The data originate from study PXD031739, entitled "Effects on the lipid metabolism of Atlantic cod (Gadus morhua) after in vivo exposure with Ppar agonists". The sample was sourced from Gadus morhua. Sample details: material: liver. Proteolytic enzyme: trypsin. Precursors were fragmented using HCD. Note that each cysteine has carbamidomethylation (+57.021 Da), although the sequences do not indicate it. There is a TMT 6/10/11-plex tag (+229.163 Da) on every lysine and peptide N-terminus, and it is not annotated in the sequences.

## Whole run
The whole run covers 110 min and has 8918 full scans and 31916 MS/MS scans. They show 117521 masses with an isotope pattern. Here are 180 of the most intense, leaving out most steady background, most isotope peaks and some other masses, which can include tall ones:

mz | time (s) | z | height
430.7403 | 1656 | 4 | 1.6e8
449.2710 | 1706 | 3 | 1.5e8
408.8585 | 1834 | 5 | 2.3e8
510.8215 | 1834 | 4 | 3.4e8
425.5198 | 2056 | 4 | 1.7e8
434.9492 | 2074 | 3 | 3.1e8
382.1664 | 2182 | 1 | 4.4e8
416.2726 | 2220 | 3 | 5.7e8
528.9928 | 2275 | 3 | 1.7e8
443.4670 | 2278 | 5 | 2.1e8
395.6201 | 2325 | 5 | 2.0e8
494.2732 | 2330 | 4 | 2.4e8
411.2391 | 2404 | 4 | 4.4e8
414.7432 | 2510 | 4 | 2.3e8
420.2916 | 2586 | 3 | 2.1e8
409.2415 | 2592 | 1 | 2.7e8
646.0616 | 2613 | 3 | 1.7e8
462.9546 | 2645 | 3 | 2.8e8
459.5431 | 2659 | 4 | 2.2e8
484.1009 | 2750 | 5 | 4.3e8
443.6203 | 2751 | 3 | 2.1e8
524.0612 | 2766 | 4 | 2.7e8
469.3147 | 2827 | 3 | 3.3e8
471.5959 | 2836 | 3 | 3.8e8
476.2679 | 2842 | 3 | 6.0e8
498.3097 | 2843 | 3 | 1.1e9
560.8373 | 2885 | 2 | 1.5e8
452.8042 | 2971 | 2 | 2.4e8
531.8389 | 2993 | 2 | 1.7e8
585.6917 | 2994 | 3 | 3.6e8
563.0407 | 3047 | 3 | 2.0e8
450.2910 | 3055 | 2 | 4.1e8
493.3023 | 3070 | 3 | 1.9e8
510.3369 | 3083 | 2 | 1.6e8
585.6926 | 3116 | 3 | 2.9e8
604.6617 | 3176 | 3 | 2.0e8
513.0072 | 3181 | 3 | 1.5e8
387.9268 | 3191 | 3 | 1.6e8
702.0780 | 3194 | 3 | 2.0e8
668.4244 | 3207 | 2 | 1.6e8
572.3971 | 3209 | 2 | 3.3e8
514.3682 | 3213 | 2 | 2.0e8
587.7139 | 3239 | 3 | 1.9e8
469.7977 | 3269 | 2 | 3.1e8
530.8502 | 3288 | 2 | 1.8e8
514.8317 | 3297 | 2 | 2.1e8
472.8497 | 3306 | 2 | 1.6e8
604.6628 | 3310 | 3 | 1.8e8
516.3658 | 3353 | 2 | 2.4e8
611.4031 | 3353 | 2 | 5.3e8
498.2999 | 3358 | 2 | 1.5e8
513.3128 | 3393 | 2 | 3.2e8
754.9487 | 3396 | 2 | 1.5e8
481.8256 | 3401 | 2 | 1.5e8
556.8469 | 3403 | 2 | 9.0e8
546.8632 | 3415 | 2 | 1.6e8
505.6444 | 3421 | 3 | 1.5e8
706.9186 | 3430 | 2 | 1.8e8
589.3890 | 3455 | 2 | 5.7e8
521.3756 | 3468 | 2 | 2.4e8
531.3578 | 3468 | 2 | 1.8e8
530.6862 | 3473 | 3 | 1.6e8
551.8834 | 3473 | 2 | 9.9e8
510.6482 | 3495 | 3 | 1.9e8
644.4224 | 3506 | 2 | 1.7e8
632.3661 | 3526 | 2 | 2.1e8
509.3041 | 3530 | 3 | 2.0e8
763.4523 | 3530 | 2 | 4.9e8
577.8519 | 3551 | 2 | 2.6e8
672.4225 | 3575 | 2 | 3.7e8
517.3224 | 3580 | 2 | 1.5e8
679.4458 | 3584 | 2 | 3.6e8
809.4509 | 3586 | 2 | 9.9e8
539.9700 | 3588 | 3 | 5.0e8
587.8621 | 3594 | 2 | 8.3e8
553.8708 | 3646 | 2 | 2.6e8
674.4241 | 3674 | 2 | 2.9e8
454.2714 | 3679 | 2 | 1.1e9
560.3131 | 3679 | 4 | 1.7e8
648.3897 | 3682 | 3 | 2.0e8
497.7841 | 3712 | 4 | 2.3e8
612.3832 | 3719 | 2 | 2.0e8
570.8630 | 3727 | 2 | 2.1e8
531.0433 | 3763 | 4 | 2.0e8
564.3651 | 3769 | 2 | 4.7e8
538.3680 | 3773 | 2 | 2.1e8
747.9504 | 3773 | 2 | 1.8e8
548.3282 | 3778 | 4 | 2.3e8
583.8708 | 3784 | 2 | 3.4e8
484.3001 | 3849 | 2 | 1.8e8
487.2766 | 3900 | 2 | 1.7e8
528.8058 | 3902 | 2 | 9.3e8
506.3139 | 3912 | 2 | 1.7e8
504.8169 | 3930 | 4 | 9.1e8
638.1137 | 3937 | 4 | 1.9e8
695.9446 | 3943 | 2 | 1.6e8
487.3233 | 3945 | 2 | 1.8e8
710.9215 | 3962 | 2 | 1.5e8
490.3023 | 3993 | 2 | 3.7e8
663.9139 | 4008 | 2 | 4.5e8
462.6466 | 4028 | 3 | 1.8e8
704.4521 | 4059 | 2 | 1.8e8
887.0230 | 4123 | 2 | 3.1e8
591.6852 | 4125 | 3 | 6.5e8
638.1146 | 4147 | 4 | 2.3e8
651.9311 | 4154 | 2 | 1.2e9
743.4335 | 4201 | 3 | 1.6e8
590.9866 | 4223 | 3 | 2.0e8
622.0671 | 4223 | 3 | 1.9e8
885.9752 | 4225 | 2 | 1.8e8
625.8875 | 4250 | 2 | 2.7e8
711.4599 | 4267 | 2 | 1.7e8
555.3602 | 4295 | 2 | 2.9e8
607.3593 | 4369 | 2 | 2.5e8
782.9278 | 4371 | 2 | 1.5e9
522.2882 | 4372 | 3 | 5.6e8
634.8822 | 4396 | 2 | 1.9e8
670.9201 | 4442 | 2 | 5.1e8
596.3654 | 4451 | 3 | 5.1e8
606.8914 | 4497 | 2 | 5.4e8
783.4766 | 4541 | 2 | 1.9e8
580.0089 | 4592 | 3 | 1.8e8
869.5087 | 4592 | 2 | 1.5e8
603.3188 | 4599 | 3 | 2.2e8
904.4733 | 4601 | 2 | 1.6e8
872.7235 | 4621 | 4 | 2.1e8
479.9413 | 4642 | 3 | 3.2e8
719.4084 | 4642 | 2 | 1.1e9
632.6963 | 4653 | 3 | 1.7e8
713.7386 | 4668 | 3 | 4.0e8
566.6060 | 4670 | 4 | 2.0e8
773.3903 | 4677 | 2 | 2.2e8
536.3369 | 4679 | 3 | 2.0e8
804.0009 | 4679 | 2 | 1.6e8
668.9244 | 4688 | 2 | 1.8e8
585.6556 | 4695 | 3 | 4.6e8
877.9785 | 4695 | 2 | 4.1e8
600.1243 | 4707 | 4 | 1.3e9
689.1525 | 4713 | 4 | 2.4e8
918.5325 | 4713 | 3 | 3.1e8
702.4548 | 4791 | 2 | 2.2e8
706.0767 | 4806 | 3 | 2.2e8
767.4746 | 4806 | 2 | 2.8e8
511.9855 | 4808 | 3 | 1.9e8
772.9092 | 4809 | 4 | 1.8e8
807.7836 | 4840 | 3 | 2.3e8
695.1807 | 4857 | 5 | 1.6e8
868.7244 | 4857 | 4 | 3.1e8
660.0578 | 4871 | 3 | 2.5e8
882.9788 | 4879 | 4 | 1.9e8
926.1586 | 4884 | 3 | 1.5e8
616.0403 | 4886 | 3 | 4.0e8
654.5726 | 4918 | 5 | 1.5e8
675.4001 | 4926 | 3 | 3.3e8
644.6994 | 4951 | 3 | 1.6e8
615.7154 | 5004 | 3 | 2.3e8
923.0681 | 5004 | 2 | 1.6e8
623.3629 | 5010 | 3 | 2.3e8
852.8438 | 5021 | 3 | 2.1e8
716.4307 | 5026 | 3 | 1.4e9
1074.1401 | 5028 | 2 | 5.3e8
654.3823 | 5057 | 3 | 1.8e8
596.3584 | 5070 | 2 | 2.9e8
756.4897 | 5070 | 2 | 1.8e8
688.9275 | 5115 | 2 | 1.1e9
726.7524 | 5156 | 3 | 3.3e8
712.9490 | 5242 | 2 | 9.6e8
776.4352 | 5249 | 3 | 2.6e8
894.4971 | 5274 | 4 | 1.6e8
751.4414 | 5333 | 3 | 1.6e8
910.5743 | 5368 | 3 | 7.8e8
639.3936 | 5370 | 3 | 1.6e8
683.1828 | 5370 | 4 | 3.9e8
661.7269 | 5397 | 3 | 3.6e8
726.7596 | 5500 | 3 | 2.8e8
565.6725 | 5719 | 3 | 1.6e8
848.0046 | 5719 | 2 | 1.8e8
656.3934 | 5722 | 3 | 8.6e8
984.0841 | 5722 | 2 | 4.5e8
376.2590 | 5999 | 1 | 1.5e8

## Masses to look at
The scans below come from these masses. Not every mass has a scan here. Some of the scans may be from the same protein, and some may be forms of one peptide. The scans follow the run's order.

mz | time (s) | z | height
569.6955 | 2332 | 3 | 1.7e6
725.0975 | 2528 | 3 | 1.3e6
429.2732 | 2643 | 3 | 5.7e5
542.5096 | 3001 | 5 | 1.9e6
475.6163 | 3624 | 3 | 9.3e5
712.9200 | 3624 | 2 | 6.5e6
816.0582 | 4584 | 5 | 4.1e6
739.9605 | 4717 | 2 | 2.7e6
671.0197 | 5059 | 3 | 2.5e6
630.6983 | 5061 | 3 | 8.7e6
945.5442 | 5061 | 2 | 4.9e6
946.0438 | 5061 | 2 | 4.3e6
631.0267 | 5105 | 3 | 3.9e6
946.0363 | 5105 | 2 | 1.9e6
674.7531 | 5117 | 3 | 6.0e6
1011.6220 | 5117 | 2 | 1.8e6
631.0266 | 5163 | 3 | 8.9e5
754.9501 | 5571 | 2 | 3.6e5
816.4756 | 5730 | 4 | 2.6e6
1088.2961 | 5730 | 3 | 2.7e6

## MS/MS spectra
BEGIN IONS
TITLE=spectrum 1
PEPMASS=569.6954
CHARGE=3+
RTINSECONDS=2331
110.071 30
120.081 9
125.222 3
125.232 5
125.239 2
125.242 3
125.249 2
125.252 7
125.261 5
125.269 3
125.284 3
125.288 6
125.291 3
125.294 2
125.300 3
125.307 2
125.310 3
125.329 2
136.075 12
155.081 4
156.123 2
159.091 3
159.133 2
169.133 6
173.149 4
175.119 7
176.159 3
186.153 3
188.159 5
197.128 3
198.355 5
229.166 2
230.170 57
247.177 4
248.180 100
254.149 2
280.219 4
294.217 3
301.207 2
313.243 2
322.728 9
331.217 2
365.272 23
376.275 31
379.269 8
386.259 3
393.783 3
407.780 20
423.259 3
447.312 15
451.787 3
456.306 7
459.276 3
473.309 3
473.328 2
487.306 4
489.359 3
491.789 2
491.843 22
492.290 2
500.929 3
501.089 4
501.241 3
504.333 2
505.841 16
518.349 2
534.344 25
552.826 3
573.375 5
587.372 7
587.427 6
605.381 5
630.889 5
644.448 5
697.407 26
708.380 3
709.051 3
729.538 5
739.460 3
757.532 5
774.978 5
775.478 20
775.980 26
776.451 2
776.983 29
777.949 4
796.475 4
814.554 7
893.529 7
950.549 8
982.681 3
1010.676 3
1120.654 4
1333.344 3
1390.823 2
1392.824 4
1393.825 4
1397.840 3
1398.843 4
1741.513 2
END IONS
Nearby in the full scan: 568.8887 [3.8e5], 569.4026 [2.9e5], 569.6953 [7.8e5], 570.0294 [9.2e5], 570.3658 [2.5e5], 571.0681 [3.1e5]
First choice: KGIGPVYSAK (confidence 0.99)
Source protein: Adenylosuccinate synthetase (ADSS2, A0A8C5AP56)
Peak labels: imm Y (136.075), cleaved tag (230.170), GPV internal (254.149), b1++ (294.217), b2++ (322.728), y1 (376.275), b3++ (379.269), b4++ (407.780), y2 (447.312), b5++ (456.306), b6++ (505.841), y3 (534.344), b7++ (587.372), b1 (587.427), b8++ (630.889), b2 (644.448), y4 (697.407), a3 (729.538), b3 (757.532), y5 (796.475), b4 (814.554), y6 (893.529), y7 (950.549), a6 (982.681), b6 (1010.676), y9 (1120.654)

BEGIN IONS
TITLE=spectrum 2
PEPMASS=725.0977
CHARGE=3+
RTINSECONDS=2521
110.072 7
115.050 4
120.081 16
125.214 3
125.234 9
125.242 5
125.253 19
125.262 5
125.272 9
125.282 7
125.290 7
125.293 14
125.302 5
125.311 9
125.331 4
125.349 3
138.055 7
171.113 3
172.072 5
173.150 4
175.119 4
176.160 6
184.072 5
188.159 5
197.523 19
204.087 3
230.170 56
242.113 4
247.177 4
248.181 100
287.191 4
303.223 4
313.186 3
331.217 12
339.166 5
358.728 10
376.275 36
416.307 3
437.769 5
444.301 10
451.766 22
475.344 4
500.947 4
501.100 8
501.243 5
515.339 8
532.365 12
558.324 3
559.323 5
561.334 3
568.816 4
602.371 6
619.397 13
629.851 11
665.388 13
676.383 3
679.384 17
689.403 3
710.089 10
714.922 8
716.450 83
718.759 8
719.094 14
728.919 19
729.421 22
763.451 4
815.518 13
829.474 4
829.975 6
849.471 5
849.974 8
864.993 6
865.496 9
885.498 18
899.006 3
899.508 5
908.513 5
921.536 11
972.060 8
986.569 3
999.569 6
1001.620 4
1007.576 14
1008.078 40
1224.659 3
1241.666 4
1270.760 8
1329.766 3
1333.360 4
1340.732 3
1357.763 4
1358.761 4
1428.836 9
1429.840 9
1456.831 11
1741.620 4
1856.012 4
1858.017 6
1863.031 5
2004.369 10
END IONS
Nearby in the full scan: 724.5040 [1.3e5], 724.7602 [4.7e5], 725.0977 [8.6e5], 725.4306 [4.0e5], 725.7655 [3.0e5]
First choice: TLASSGRPTASVVPSGVK as its M+1 isotope (confidence 0.99)
Source protein: Sulfide quinone oxidoreductase (A0A8C5BIX3)
Peak labels: cleaved tag (230.170), PSG internal (242.113), a1 (303.223), b1 (331.217), y5++ (358.728), y1 (376.275), a2 (416.307), b2 (444.301), b7++ (451.766), y2 (475.344), b3 (515.339), y3 (532.365), b4 (602.371), y4 (619.397), b11++ (629.851), b12++ (679.384), b5 (689.403), y5 (716.450), parent-H2O+++ (718.759), parent-NH3+++ (719.094), b13++ (728.919), b13++ isotope (729.421), y6 (815.518), y15++ (829.474), y15++ isotope (829.975), b16++ (849.471), b16++ isotope (849.974), y16++ (864.993), y16++ isotope (865.496), b7-NH3 (885.498), b17++ (899.006), b17++ isotope (899.508), y17++ (921.536), b8 (999.569), y8 (1001.620), b11-NH3 (1241.666), y11 (1270.760), a12 (1329.766), b12-NH3 (1340.732), b12 (1357.763), b12 isotope (1358.761), a13 (1428.836), a13 isotope (1429.840), b13 (1456.831)

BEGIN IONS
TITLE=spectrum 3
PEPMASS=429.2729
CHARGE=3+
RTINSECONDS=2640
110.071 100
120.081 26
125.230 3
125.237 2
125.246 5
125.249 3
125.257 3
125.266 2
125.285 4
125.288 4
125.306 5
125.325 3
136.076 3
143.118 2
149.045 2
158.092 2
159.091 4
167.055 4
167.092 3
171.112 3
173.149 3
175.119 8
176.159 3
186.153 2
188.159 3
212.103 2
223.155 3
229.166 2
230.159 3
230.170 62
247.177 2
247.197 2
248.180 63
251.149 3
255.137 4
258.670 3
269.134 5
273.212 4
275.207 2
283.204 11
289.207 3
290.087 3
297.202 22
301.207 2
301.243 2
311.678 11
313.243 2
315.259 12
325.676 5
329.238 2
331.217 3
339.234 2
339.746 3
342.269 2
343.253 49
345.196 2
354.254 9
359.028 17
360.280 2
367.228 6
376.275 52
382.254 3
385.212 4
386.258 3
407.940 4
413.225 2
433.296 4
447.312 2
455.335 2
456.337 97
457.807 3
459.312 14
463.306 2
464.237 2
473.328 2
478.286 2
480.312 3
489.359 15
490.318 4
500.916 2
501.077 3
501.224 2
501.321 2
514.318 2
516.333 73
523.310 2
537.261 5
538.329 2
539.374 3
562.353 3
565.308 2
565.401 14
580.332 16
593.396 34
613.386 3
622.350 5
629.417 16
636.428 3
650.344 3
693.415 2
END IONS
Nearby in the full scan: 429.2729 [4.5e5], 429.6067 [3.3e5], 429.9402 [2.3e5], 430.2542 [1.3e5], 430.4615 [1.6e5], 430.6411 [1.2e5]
First choice: LLHLGM(ox)K (confidence 0.80)
Source protein: Sulfide quinone oxidoreductase (A0A8C5BIX3), if the peptide is right
Peak labels: imm H (110.071), LG-CO internal (143.118), LG internal (171.112), LH-CO internal (223.155), cleaved tag (230.170), LH internal (251.149), b3++ (297.202), a1 (315.259), b1 (343.253), y1 (376.275), b5++ (382.254), parent-CH4SO+++ (407.940), b2 (456.337), y2-CH4SO (459.312), y3-CH4SO (516.333), y2 (523.310), a3 (565.401), y3 (580.332), b3 (593.396), y4-CH4SO (629.417), y4 (693.415)

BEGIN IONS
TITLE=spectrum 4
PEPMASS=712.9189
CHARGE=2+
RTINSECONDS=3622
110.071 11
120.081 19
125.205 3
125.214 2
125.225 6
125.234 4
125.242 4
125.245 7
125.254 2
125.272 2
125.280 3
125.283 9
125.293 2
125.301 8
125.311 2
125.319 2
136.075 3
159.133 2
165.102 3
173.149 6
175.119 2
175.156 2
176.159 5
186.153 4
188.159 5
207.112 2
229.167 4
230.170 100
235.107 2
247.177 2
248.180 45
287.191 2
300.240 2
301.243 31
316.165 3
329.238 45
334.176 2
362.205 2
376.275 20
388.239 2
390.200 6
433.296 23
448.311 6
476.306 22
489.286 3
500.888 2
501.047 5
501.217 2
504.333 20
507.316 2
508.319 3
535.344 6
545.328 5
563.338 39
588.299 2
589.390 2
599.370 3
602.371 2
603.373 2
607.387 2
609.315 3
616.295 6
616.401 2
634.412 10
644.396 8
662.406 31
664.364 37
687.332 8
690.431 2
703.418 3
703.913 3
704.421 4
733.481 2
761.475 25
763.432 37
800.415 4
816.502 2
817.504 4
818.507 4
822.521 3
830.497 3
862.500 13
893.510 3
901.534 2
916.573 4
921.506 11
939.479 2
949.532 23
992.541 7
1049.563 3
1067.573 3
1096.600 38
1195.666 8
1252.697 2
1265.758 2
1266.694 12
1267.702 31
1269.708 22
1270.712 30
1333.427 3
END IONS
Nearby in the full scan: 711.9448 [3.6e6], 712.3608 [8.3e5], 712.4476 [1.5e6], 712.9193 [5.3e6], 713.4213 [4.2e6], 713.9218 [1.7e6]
First choice: VFSVVCAGK (confidence 0.99)
Source protein: Aldehyde dehydrogenase 16 family, member A1 (aldh16a1, A0A8C4Z188)
Peak labels: imm F (120.081), FS-CO internal (207.112), cleaved tag (230.170), FS internal (235.107), a1 (301.243), FSV-H2O internal (316.165), b1 (329.238), FSV internal (334.176), y1 (376.275), y2 (433.296), a2 (448.311), b2 (476.306), y3 (504.333), a3 (535.344), b3-H2O (545.328), b3 (563.338), a4 (634.412), b4-H2O (644.396), b4 (662.406), y4 (664.364), parent-H2O++ (703.913), parent-H2O++ isotope (704.421), a5 (733.481), b5 (761.475), y5 (763.432), y6 (862.500), a6 (893.510), b6 (921.506), y7 (949.532), b7 (992.541), b8 (1049.563), y8 (1096.600)
Looks chimeric with: GTTITLVMK, 2+, precursor 711.45. Ions: b2 (388.239), b3 (489.286), y2 (507.316), b4 (602.371), b5 (703.418), b6 (816.502)

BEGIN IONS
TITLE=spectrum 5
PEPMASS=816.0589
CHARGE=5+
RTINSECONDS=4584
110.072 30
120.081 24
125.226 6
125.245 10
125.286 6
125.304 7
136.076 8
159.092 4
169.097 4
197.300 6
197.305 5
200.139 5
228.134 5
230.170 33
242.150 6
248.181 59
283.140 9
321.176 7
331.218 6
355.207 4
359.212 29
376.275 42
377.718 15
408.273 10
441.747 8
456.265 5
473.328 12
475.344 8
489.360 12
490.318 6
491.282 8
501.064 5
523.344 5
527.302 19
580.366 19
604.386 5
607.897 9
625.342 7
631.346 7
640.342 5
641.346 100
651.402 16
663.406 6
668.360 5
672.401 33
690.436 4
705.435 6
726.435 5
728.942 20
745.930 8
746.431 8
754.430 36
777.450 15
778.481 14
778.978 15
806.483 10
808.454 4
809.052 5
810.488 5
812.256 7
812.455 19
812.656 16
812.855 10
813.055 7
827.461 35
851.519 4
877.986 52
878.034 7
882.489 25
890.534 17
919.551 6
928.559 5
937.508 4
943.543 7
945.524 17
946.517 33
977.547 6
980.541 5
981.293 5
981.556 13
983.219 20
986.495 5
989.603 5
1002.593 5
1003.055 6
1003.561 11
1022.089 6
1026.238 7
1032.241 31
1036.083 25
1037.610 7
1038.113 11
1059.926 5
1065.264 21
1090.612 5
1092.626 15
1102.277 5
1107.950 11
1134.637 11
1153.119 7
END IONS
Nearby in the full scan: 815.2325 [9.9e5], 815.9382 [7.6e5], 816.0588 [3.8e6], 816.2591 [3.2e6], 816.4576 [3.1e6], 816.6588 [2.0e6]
First choice: not identified

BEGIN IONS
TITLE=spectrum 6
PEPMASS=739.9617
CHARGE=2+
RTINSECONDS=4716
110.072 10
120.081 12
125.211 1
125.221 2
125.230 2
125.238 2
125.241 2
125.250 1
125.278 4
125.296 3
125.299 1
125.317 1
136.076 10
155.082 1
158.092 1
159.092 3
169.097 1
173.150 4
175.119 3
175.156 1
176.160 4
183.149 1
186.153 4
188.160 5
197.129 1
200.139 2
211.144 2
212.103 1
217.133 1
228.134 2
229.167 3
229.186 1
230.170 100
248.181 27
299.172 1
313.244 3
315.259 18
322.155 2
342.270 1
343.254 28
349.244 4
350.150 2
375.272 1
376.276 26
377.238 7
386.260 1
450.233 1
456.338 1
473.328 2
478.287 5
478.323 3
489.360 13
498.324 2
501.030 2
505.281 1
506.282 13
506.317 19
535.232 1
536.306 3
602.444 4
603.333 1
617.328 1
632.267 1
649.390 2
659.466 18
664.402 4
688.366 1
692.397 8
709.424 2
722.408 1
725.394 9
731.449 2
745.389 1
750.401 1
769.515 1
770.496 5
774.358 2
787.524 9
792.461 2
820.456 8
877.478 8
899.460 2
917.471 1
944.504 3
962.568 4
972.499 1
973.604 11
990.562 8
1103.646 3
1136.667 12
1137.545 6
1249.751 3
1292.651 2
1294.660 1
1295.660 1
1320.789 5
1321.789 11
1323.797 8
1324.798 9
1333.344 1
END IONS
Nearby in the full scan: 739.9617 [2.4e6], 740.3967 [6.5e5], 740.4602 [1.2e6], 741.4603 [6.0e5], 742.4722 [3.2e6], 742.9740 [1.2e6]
First choice: IYWQGLLK (confidence 0.99)
Source protein: Sulfide quinone oxidoreductase (A0A8C5BIX3)
Peak labels: imm Y (136.076), imm W (159.092), cleaved tag (230.170), QGL internal (299.172), a1 (315.259), b1 (343.254), y1 (376.276), a2 (478.323), y2 (489.360), b2 (506.317), YWQG internal (535.232), y3 (602.444), y4 (659.466), a3 (664.402), b3 (692.397), parent-NH3++ (731.449), y5-NH3 (770.496), y5 (787.524), a4 (792.461), b4 (820.456), b5 (877.478), a6 (962.568), y6 (973.604), b6 (990.562), b7 (1103.646), y7 (1136.667)

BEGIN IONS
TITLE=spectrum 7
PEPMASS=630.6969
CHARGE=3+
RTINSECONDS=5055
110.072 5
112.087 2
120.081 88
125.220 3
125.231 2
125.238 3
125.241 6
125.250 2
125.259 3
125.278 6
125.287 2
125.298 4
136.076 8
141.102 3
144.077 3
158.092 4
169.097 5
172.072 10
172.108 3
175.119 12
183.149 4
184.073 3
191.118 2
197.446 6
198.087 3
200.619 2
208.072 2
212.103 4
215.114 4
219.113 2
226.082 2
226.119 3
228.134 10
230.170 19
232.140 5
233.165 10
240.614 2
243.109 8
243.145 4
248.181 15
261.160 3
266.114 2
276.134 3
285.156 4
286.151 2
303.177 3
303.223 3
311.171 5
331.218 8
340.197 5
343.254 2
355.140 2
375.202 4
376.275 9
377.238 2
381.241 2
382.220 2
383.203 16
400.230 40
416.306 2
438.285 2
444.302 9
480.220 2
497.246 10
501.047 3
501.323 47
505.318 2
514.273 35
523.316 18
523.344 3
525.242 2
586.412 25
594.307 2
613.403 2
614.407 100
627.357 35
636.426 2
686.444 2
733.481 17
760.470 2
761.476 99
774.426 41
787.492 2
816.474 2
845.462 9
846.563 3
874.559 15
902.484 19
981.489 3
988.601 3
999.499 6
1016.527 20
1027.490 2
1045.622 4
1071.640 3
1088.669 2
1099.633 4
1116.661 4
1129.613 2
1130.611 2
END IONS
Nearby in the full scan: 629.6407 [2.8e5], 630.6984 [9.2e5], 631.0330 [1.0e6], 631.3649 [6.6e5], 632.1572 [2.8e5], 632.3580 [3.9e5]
First choice: TLGLFINGAFLNPAGR (confidence 0.99)
Source protein: Aldehyde dehydrogenase 16 family, member A1 (aldh16a1, A0A8C4Z188)
Peak labels: imm R-NH3 (112.087), imm F (120.081), PA-CO internal (141.102), NG-CO internal (144.077), y1-NH3 (158.092), PA internal (169.097), NG internal (172.072), y1 (175.119), AF-CO internal (191.118), y4++ (200.619), NP internal (212.103), y2-NH3 (215.114), AF internal (219.113), PAG internal (226.119), IN internal (228.134), cleaved tag (230.170), y2 (232.140), LF-CO internal (233.165), NGA internal (243.109), LF internal (261.160), GAF internal (276.134), ING internal (285.156), y3-NH3 (286.151), y3 (303.177), a1 (303.223), b1 (331.218), FIN internal (375.202), y4-H2O (382.220), y4-NH3 (383.203), y4 (400.230), a2 (416.306), b2 (444.302), y5-NH3 (497.246), b3 (501.323), y5 (514.273), a4 (586.412), b4 (614.407), y6 (627.357), a5 (733.481), b5 (761.476), y7 (774.426), y8 (845.462), a6 (846.563), b6 (874.559), y9 (902.484), b7 (988.601), y10-NH3 (999.499), y10 (1016.527), b8 (1045.622), a9 (1088.669), b9-NH3 (1099.633), b9 (1116.661), y11 (1129.613), y11 isotope (1130.611)

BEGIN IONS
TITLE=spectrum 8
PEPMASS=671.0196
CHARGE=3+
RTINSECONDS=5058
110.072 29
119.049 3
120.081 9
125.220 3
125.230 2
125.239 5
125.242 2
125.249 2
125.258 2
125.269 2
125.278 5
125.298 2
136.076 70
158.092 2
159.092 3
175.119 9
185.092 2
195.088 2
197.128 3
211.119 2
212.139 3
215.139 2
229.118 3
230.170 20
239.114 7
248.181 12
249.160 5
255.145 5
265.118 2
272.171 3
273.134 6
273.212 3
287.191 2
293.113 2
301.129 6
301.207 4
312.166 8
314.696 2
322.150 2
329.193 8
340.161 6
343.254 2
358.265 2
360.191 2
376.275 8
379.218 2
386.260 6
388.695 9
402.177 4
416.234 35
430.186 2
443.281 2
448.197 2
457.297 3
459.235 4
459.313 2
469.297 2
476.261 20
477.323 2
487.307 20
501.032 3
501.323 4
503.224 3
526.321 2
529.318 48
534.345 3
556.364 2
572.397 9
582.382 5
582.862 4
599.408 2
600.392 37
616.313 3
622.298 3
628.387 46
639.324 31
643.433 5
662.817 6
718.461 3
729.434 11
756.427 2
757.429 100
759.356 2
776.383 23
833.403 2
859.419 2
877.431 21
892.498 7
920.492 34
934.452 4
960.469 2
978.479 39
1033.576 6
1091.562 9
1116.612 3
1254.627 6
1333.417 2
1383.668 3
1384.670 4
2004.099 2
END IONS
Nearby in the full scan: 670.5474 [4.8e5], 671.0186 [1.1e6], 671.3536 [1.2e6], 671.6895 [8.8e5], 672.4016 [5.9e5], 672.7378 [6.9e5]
First choice: ADLVEYITTHYFGPR (confidence 0.99)
Source protein: Mitochondrial-processing peptidase subunit beta (PMPCB, A0A8C5A9H3)
Peak labels: imm H (110.072), imm F (120.081), imm Y (136.076), y1-NH3 (158.092), y1 (175.119), IT-H2O internal (197.128), TH-CO internal (211.119), IT internal (215.139), DL internal (229.118), cleaved tag (230.170), TH internal (239.114), y2-NH3 (255.145), EY-CO internal (265.118), y2 (272.171), HY-CO internal (273.134), a1 (273.212), EY internal (293.113), HY internal (301.129), b1 (301.207), y3-NH3 (312.166), TTH-H2O internal (322.150), y3 (329.193), TTH internal (340.161), y6++ (388.695), THY internal (402.177), b2 (416.234), HYF internal (448.197), y4-NH3 (459.235), y4 (476.261), a3 (501.323), TTHY internal (503.224), b3 (529.318), a4 (600.392), y5-NH3 (622.298), b4 (628.387), y5 (639.324), a5 (729.434), b5 (757.429), y6-NH3 (759.356), y6 (776.383), y7-H2O (859.419), y7 (877.431), a6 (892.498), b6 (920.492), y8-H2O (960.469), y8 (978.479), b7 (1033.576), y9 (1091.562), b8-H2O (1116.612), y10 (1254.627), y11 (1383.668), y11 isotope (1384.670)

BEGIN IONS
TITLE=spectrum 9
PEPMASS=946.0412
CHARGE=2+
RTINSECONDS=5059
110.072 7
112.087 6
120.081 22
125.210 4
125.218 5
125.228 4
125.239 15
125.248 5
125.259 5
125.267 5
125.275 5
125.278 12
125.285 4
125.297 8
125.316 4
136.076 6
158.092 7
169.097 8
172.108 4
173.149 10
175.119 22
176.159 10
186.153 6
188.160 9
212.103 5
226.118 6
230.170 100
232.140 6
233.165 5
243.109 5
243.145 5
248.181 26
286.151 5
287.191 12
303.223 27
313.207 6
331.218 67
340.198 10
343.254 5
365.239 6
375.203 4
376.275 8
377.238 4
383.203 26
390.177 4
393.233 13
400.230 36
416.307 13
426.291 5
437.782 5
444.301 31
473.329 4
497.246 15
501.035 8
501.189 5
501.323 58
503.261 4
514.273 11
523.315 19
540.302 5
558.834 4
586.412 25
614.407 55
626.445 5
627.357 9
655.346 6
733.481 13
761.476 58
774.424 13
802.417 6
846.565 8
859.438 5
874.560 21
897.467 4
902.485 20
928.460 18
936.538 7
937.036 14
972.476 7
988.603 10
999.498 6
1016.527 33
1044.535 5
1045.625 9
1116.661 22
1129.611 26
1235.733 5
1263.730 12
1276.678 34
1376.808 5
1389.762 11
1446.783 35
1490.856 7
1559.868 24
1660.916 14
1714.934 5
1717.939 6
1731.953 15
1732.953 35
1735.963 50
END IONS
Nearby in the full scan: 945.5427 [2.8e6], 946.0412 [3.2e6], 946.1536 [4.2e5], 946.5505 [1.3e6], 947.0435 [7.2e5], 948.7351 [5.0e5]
First choice: TLGLFINGAFLNPAGR as its M+1 isotope (confidence 0.99)
Source protein: Aldehyde dehydrogenase 16 family, member A1 (aldh16a1, A0A8C4Z188)
Peak labels: imm R-NH3 (112.087), imm F (120.081), y1-NH3 (158.092), PA internal (169.097), y1 (175.119), NP internal (212.103), PAG internal (226.118), cleaved tag (230.170), y2 (232.140), NGA internal (243.109), y3-NH3 (286.151), a1 (303.223), b1 (331.218), FIN internal (375.203), y4-NH3 (383.203), NGAF internal (390.177), y4 (400.230), a2 (416.307), b2-H2O (426.291), b2 (444.301), a3 (473.329), y5-NH3 (497.246), b3 (501.323), y5 (514.273), a4 (586.412), b4 (614.407), y6 (627.357), a5 (733.481), b5 (761.476), y7 (774.424), a6 (846.565), b6 (874.560), y9 (902.485), parent-H2O++ (936.538), parent-NH3++ (937.036), b7 (988.603), y10-NH3 (999.498), y10 (1016.527), b8 (1045.625), b9 (1116.661), y11 (1129.611), a10 (1235.733), b10 (1263.730), y12 (1276.678), b11 (1376.808), y13 (1389.762), y14 (1446.783), b12 (1490.856), y15 (1559.868)

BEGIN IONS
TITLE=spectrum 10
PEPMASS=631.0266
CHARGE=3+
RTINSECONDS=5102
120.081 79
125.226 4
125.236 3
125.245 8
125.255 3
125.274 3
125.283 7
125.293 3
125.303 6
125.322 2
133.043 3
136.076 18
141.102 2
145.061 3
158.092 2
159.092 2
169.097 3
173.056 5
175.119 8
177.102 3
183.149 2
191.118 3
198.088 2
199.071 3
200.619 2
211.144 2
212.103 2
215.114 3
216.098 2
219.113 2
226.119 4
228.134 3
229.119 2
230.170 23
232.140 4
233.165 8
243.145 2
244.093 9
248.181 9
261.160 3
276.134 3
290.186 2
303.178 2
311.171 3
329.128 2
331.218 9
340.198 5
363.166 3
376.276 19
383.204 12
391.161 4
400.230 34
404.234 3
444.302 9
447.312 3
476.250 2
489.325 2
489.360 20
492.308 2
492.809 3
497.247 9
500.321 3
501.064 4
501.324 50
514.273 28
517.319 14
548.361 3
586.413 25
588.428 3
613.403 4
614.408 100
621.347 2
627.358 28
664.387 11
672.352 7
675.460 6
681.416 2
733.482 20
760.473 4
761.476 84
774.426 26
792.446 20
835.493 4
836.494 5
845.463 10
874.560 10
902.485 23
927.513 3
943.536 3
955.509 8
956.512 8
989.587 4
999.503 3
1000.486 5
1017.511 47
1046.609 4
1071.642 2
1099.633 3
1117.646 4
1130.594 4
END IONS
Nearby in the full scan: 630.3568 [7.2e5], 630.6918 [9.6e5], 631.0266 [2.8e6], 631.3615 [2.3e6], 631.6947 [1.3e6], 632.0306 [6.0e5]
Compared with scan 7, the neutral mass is about 0.99 Da heavier. Recurring here: scan 7's y3, y4, y4++, y5, y6, y7, y8 and y9. Moved by the same mass: that scan's b7 to 989.587, b8 to 1046.609, b9 to 1117.646, y10 to 1017.511, y11 to 1130.594.
First choice: TLGLFIN(deam)GAFLNPAGR (confidence 0.99)
Source protein: Aldehyde dehydrogenase 16 family, member A1 (aldh16a1, A0A8C4Z188)
Peak labels: imm F (120.081), PA-CO internal (141.102), N(deam)G-CO internal (145.061), y1-NH3 (158.092), PA internal (169.097), N(deam)G internal (173.056), y1 (175.119), AF-CO internal (191.118), y4++ (200.619), NP internal (212.103), y2-NH3 (215.114), AF internal (219.113), PAG internal (226.119), LN internal (228.134), IN(deam) internal (229.119), cleaved tag (230.170), y2 (232.140), LF-CO internal (233.165), N(deam)GA internal (244.093), LF internal (261.160), GAF internal (276.134), y3 (303.178), b1 (331.218), y4-NH3 (383.204), N(deam)GAF internal (391.161), y4 (400.230), b2 (444.302), y5-NH3 (497.247), b3 (501.324), y5 (514.273), a4 (586.413), b4 (614.408), y6 (627.358), a5 (733.482), b5 (761.476), y7 (774.426), y8 (845.463), b6 (874.560), y9 (902.485), b7 (989.587), y10-NH3 (1000.486), y10 (1017.511), b8 (1046.609), b9-H2O (1099.633), b9 (1117.646), y11 (1130.594)

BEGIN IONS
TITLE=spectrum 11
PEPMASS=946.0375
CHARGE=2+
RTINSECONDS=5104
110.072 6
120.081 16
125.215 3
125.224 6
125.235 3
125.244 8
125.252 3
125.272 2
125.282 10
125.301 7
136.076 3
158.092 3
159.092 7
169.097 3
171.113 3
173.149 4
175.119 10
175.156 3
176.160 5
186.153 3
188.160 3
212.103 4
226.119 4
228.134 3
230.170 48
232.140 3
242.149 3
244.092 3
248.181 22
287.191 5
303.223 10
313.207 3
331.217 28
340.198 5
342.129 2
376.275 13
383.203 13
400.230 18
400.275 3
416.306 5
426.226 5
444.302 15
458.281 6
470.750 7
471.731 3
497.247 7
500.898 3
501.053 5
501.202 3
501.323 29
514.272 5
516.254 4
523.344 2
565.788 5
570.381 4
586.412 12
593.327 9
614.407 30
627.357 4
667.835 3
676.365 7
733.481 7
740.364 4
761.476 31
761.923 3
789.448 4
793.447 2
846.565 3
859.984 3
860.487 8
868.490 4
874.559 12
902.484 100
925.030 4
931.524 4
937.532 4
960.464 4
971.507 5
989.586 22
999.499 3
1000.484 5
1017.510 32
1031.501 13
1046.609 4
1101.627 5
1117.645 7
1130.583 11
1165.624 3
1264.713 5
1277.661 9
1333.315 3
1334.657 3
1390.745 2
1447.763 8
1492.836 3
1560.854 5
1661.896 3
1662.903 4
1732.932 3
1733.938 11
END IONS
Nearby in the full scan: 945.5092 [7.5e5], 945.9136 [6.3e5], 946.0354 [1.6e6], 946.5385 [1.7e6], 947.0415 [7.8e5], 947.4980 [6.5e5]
The same neutral mass as scan 10, in a different charge state and at about the same time. Recurring here: scan 10's b9, y1, y2, y4, y5, y6, y9 and y10.
First choice: TLGLFIN(deam)GAFLNPAGR (confidence 0.99)
Source protein: Aldehyde dehydrogenase 16 family, member A1 (aldh16a1, A0A8C4Z188)
Peak labels: imm F (120.081), y1-NH3 (158.092), PA internal (169.097), LG internal (171.113), y1 (175.119), NP internal (212.103), PAG internal (226.119), LN internal (228.134), cleaved tag (230.170), y2 (232.140), N(deam)GA internal (244.092), a1 (303.223), b1 (331.217), y4-NH3 (383.203), y4 (400.230), a2 (416.306), b2 (444.302), y5-NH3 (497.247), b3 (501.323), y5 (514.272), a4 (586.412), b4 (614.407), y6 (627.357), a5 (733.481), b5 (761.476), a6 (846.565), b6 (874.559), y9 (902.484), b7 (989.586), y10-NH3 (1000.484), y10 (1017.510), b8 (1046.609), b9 (1117.645), b10 (1264.713), y12 (1277.661), y13 (1390.745), y14 (1447.763), y15 (1560.854)

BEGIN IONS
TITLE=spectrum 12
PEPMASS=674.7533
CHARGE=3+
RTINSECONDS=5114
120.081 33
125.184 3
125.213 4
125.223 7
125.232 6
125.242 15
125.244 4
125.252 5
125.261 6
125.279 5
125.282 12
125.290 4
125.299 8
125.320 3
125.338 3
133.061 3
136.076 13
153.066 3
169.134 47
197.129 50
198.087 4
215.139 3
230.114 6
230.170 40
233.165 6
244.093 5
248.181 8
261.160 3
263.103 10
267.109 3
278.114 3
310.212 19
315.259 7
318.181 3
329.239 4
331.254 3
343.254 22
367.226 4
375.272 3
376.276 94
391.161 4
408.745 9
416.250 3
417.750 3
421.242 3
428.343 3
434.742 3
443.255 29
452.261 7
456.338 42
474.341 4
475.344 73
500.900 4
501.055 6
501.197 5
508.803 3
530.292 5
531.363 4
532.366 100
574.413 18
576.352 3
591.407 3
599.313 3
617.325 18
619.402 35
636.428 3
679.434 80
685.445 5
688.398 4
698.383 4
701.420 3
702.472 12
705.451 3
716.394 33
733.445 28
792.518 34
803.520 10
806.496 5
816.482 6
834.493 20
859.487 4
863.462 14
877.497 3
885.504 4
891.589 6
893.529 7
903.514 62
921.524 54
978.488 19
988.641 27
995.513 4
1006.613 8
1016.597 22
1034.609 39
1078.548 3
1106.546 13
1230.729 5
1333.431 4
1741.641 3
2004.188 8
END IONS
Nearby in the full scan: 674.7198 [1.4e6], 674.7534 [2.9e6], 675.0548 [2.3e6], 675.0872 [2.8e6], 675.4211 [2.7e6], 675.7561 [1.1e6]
First choice: IIYNTSLPVLFGVK (confidence 0.99)
Source protein: Sulfide quinone oxidoreductase (A0A8C5BIX3)
Peak labels: imm F (120.081), imm Y (136.076), PV-CO internal (169.134), PV internal (197.129), cleaved tag (230.170), LF-CO internal (233.165), LF internal (261.160), YN internal (278.114), LPV internal (310.212), a1 (315.259), LFG internal (318.181), b1 (343.254), y1 (376.276), a2 (428.343), b2 (456.338), y2 (475.344), y3 (532.366), a3 (591.407), b3 (619.402), y4 (679.434), a4 (705.451), b4 (733.445), y5 (792.518), a5 (806.496), b5-H2O (816.482), b5 (834.493), y6 (891.589), a6 (893.529), b6-H2O (903.514), b6 (921.524), y7 (988.641), a7 (1006.613), b7-H2O (1016.597), b7 (1034.609), b9 (1230.729)

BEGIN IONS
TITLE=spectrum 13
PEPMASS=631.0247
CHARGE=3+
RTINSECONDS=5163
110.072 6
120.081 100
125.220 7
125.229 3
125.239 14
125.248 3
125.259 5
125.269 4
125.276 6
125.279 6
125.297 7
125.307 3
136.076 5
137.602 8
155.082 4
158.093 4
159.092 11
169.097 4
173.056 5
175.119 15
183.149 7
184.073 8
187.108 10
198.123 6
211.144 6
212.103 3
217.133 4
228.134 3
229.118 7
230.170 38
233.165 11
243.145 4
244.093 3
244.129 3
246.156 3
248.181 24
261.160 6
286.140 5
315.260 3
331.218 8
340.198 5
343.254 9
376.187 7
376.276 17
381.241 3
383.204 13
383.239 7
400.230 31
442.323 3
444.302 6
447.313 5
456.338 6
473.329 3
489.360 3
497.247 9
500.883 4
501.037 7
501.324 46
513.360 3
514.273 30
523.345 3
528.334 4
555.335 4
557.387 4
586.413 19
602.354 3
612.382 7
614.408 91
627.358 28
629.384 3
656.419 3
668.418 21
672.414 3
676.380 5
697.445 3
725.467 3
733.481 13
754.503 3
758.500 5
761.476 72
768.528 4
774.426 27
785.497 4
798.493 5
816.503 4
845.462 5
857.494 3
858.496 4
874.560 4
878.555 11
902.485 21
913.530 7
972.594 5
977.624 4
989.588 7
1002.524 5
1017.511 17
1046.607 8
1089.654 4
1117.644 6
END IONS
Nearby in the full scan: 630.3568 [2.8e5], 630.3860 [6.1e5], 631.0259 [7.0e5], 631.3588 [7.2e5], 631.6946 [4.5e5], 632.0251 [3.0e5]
Same precursor as scan 10. The peaks in common include scan 10's y1, y4, y5, y6, y7, y8, y9 and y10.
First choice: TLGLFIN(deam)GAFLNPAGR (confidence 0.99)
Source protein: Aldehyde dehydrogenase 16 family, member A1 (aldh16a1, A0A8C4Z188)
Peak labels: imm F (120.081), y1-NH3 (158.093), PA internal (169.097), N(deam)G internal (173.056), y1 (175.119), NP internal (212.103), LN internal (228.134), IN(deam) internal (229.118), cleaved tag (230.170), LF-CO internal (233.165), N(deam)GA internal (244.093), LF internal (261.160), IN(deam)G internal (286.140), b1 (331.218), FIN(deam) internal (376.187), y4-NH3 (383.204), y4 (400.230), b2 (444.302), a3 (473.329), y5-NH3 (497.247), b3 (501.324), y5 (514.273), a4 (586.413), b4 (614.408), y6 (627.358), a5 (733.481), b5 (761.476), y7 (774.426), y8 (845.462), b6 (874.560), y9 (902.485), b7 (989.588), y10 (1017.511), b8 (1046.607), a9 (1089.654), b9 (1117.644)

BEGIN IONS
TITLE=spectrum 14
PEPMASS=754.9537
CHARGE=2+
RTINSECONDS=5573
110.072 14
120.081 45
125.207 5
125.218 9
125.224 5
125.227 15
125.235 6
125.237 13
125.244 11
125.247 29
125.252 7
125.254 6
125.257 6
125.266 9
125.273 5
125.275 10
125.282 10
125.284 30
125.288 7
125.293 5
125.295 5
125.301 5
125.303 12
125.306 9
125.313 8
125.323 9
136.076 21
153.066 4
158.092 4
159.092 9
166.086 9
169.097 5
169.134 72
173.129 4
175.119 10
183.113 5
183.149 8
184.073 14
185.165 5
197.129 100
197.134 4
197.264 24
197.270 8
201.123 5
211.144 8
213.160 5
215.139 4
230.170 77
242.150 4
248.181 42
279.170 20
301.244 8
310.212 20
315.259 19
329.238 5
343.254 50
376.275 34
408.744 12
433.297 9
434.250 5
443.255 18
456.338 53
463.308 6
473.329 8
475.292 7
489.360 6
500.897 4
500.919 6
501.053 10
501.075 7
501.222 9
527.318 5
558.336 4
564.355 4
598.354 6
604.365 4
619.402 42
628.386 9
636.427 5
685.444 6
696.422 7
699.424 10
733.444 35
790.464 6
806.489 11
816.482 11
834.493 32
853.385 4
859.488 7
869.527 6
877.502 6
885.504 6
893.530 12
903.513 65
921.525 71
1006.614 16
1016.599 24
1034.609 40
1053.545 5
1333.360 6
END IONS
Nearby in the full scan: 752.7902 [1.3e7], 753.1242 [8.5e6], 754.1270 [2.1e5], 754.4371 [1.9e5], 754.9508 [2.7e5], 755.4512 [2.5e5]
Against scan 12, this peptide measures about 513.35 Da lighter. Recurring here: scan 12's b1, b2, b3, b4, b5, b6 and b7. Shifted by that mass: scan 12's y4 to 166.086 (y1 here), y5 to 279.170 (y2 here), y7 to 475.292 (y4 here).
First choice: IIYNTSLPVLF (confidence 0.99)
Source protein: Sulfide quinone oxidoreductase (A0A8C5BIX3)
Peak labels: imm F (120.081), imm Y (136.076), y1 (166.086), cleaved tag (230.170), y2 (279.170), LPV internal (310.212), a1 (315.259), b1 (343.254), b2 (456.338), y4 (475.292), b3 (619.402), b4 (733.444), b5-H2O (816.482), b5 (834.493), a6 (893.530), b6-H2O (903.513), b6 (921.525), a7 (1006.614), b7-H2O (1016.599), b7 (1034.609)

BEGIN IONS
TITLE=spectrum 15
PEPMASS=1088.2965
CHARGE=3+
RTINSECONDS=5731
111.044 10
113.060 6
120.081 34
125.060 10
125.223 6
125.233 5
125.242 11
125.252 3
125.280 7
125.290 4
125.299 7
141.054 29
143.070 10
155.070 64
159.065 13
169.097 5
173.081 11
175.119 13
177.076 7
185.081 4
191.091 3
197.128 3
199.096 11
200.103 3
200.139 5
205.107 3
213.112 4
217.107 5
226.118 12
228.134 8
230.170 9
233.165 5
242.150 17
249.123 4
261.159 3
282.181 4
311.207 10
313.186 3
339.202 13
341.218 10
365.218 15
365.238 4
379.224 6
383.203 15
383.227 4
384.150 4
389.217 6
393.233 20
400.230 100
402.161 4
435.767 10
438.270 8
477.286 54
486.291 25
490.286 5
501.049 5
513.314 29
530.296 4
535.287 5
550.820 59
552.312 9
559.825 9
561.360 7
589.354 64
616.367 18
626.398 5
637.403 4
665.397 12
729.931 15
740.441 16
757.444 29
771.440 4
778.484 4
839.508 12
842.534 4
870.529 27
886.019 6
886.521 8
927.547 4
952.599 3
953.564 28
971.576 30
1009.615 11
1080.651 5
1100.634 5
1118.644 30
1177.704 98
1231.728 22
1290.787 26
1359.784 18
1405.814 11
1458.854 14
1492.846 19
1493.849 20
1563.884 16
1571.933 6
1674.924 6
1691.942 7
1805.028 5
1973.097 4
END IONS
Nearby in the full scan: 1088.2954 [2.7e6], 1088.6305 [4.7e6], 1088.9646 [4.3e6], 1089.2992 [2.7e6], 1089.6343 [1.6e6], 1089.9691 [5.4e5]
First choice: YPVPALTFIQVLQASDLPAGLVNIIPGAR (confidence 0.99)
Source protein: Aldehyde dehydrogenase 16 family, member A1 (aldh16a1, A0A8C4Z188)
Peak labels: imm F (120.081), PA internal (169.097), y1 (175.119), PV internal (197.128), QA internal (200.103), QV-CO internal (200.139), PAG internal (226.118), QV internal (228.134), cleaved tag (230.170), FI-CO internal (233.165), IQ internal (242.150), TF internal (249.123), FI internal (261.159), PAL internal (282.181), LQA internal (313.186), LPAG internal (339.202), IQV internal (341.218), PVPA internal (365.218), a1 (365.238), y4-NH3 (383.203), PALT internal (383.227), FIQ internal (389.217), b1 (393.233), y4 (400.230), QASD internal (402.161), NIIP internal (438.270), b2 (490.286), y5 (513.314), PALTF internal (530.296), PAGLVN internal (552.312), a3 (561.360), b3 (589.354), y6 (626.398), y7 (740.441), b5 (757.444), y8 (839.508), a6 (842.534), b6 (870.529), y9 (952.599), b7-H2O (953.564), b7 (971.576), y10 (1009.615), y11 (1080.651), b8-H2O (1100.634), b8 (1118.644), y12 (1177.704), b9 (1231.728), y13 (1290.787), b10 (1359.784), y14 (1405.814), b11 (1458.854), y15 (1492.846), y15 isotope (1493.849), y16 (1563.884), b12 (1571.933), y17-NH3 (1674.924), y17 (1691.942), y18 (1805.028), b16 (1973.097)

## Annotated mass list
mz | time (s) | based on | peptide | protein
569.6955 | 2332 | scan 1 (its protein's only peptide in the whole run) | KGIGPVYSAK | ADSS2 (rests on one peptide)
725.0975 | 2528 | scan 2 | TLASSGRPTASVVPSGVK as its M+1 isotope | Sulfide quinone oxidoreductase (A0A8C5BIX3)
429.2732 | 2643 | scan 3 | LLHLGM(ox)K (uncertain) | Sulfide quinone oxidoreductase (A0A8C5BIX3), if the peptide is right
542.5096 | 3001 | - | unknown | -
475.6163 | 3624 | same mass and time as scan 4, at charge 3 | VFSVVCAGK | aldh16a1
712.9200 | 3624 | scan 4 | VFSVVCAGK | aldh16a1
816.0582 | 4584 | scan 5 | unknown | -
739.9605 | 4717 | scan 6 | IYWQGLLK | Sulfide quinone oxidoreductase (A0A8C5BIX3)
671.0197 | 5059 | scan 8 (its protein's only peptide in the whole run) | ADLVEYITTHYFGPR | PMPCB (rests on one peptide)
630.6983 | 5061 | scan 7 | TLGLFINGAFLNPAGR | aldh16a1
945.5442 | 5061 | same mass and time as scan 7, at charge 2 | TLGLFINGAFLNPAGR | aldh16a1
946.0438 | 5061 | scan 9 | TLGLFINGAFLNPAGR as its M+1 isotope | aldh16a1
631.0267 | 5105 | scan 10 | TLGLFIN(deam)GAFLNPAGR | aldh16a1
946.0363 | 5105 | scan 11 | TLGLFIN(deam)GAFLNPAGR | aldh16a1
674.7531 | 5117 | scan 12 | IIYNTSLPVLFGVK | Sulfide quinone oxidoreductase (A0A8C5BIX3)
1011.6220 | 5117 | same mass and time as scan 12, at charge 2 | IIYNTSLPVLFGVK | Sulfide quinone oxidoreductase (A0A8C5BIX3)
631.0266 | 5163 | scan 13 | TLGLFIN(deam)GAFLNPAGR | aldh16a1
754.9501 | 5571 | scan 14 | IIYNTSLPVLF | Sulfide quinone oxidoreductase (A0A8C5BIX3)
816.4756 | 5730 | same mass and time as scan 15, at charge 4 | YPVPALTFIQVLQASDLPAGLVNIIPGAR | aldh16a1
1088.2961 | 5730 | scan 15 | YPVPALTFIQVLQASDLPAGLVNIIPGAR | aldh16a1

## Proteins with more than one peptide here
- Scans 2, 6, 12 and 14: 4 peptides of Sulfide quinone oxidoreductase (A0A8C5BIX3). These scans cover residues 150-167, 282-295 and 480-487 of its 505 residues. Scan 3 may belong here too.
- Scans 4, 7, 9, 10, 11, 13 and 15: 3 peptides of Aldehyde dehydrogenase 16 family, member A1 (aldh16a1, A0A8C4Z188). These scans cover residues 49-64, 77-85 and 694-722 of its 802 residues.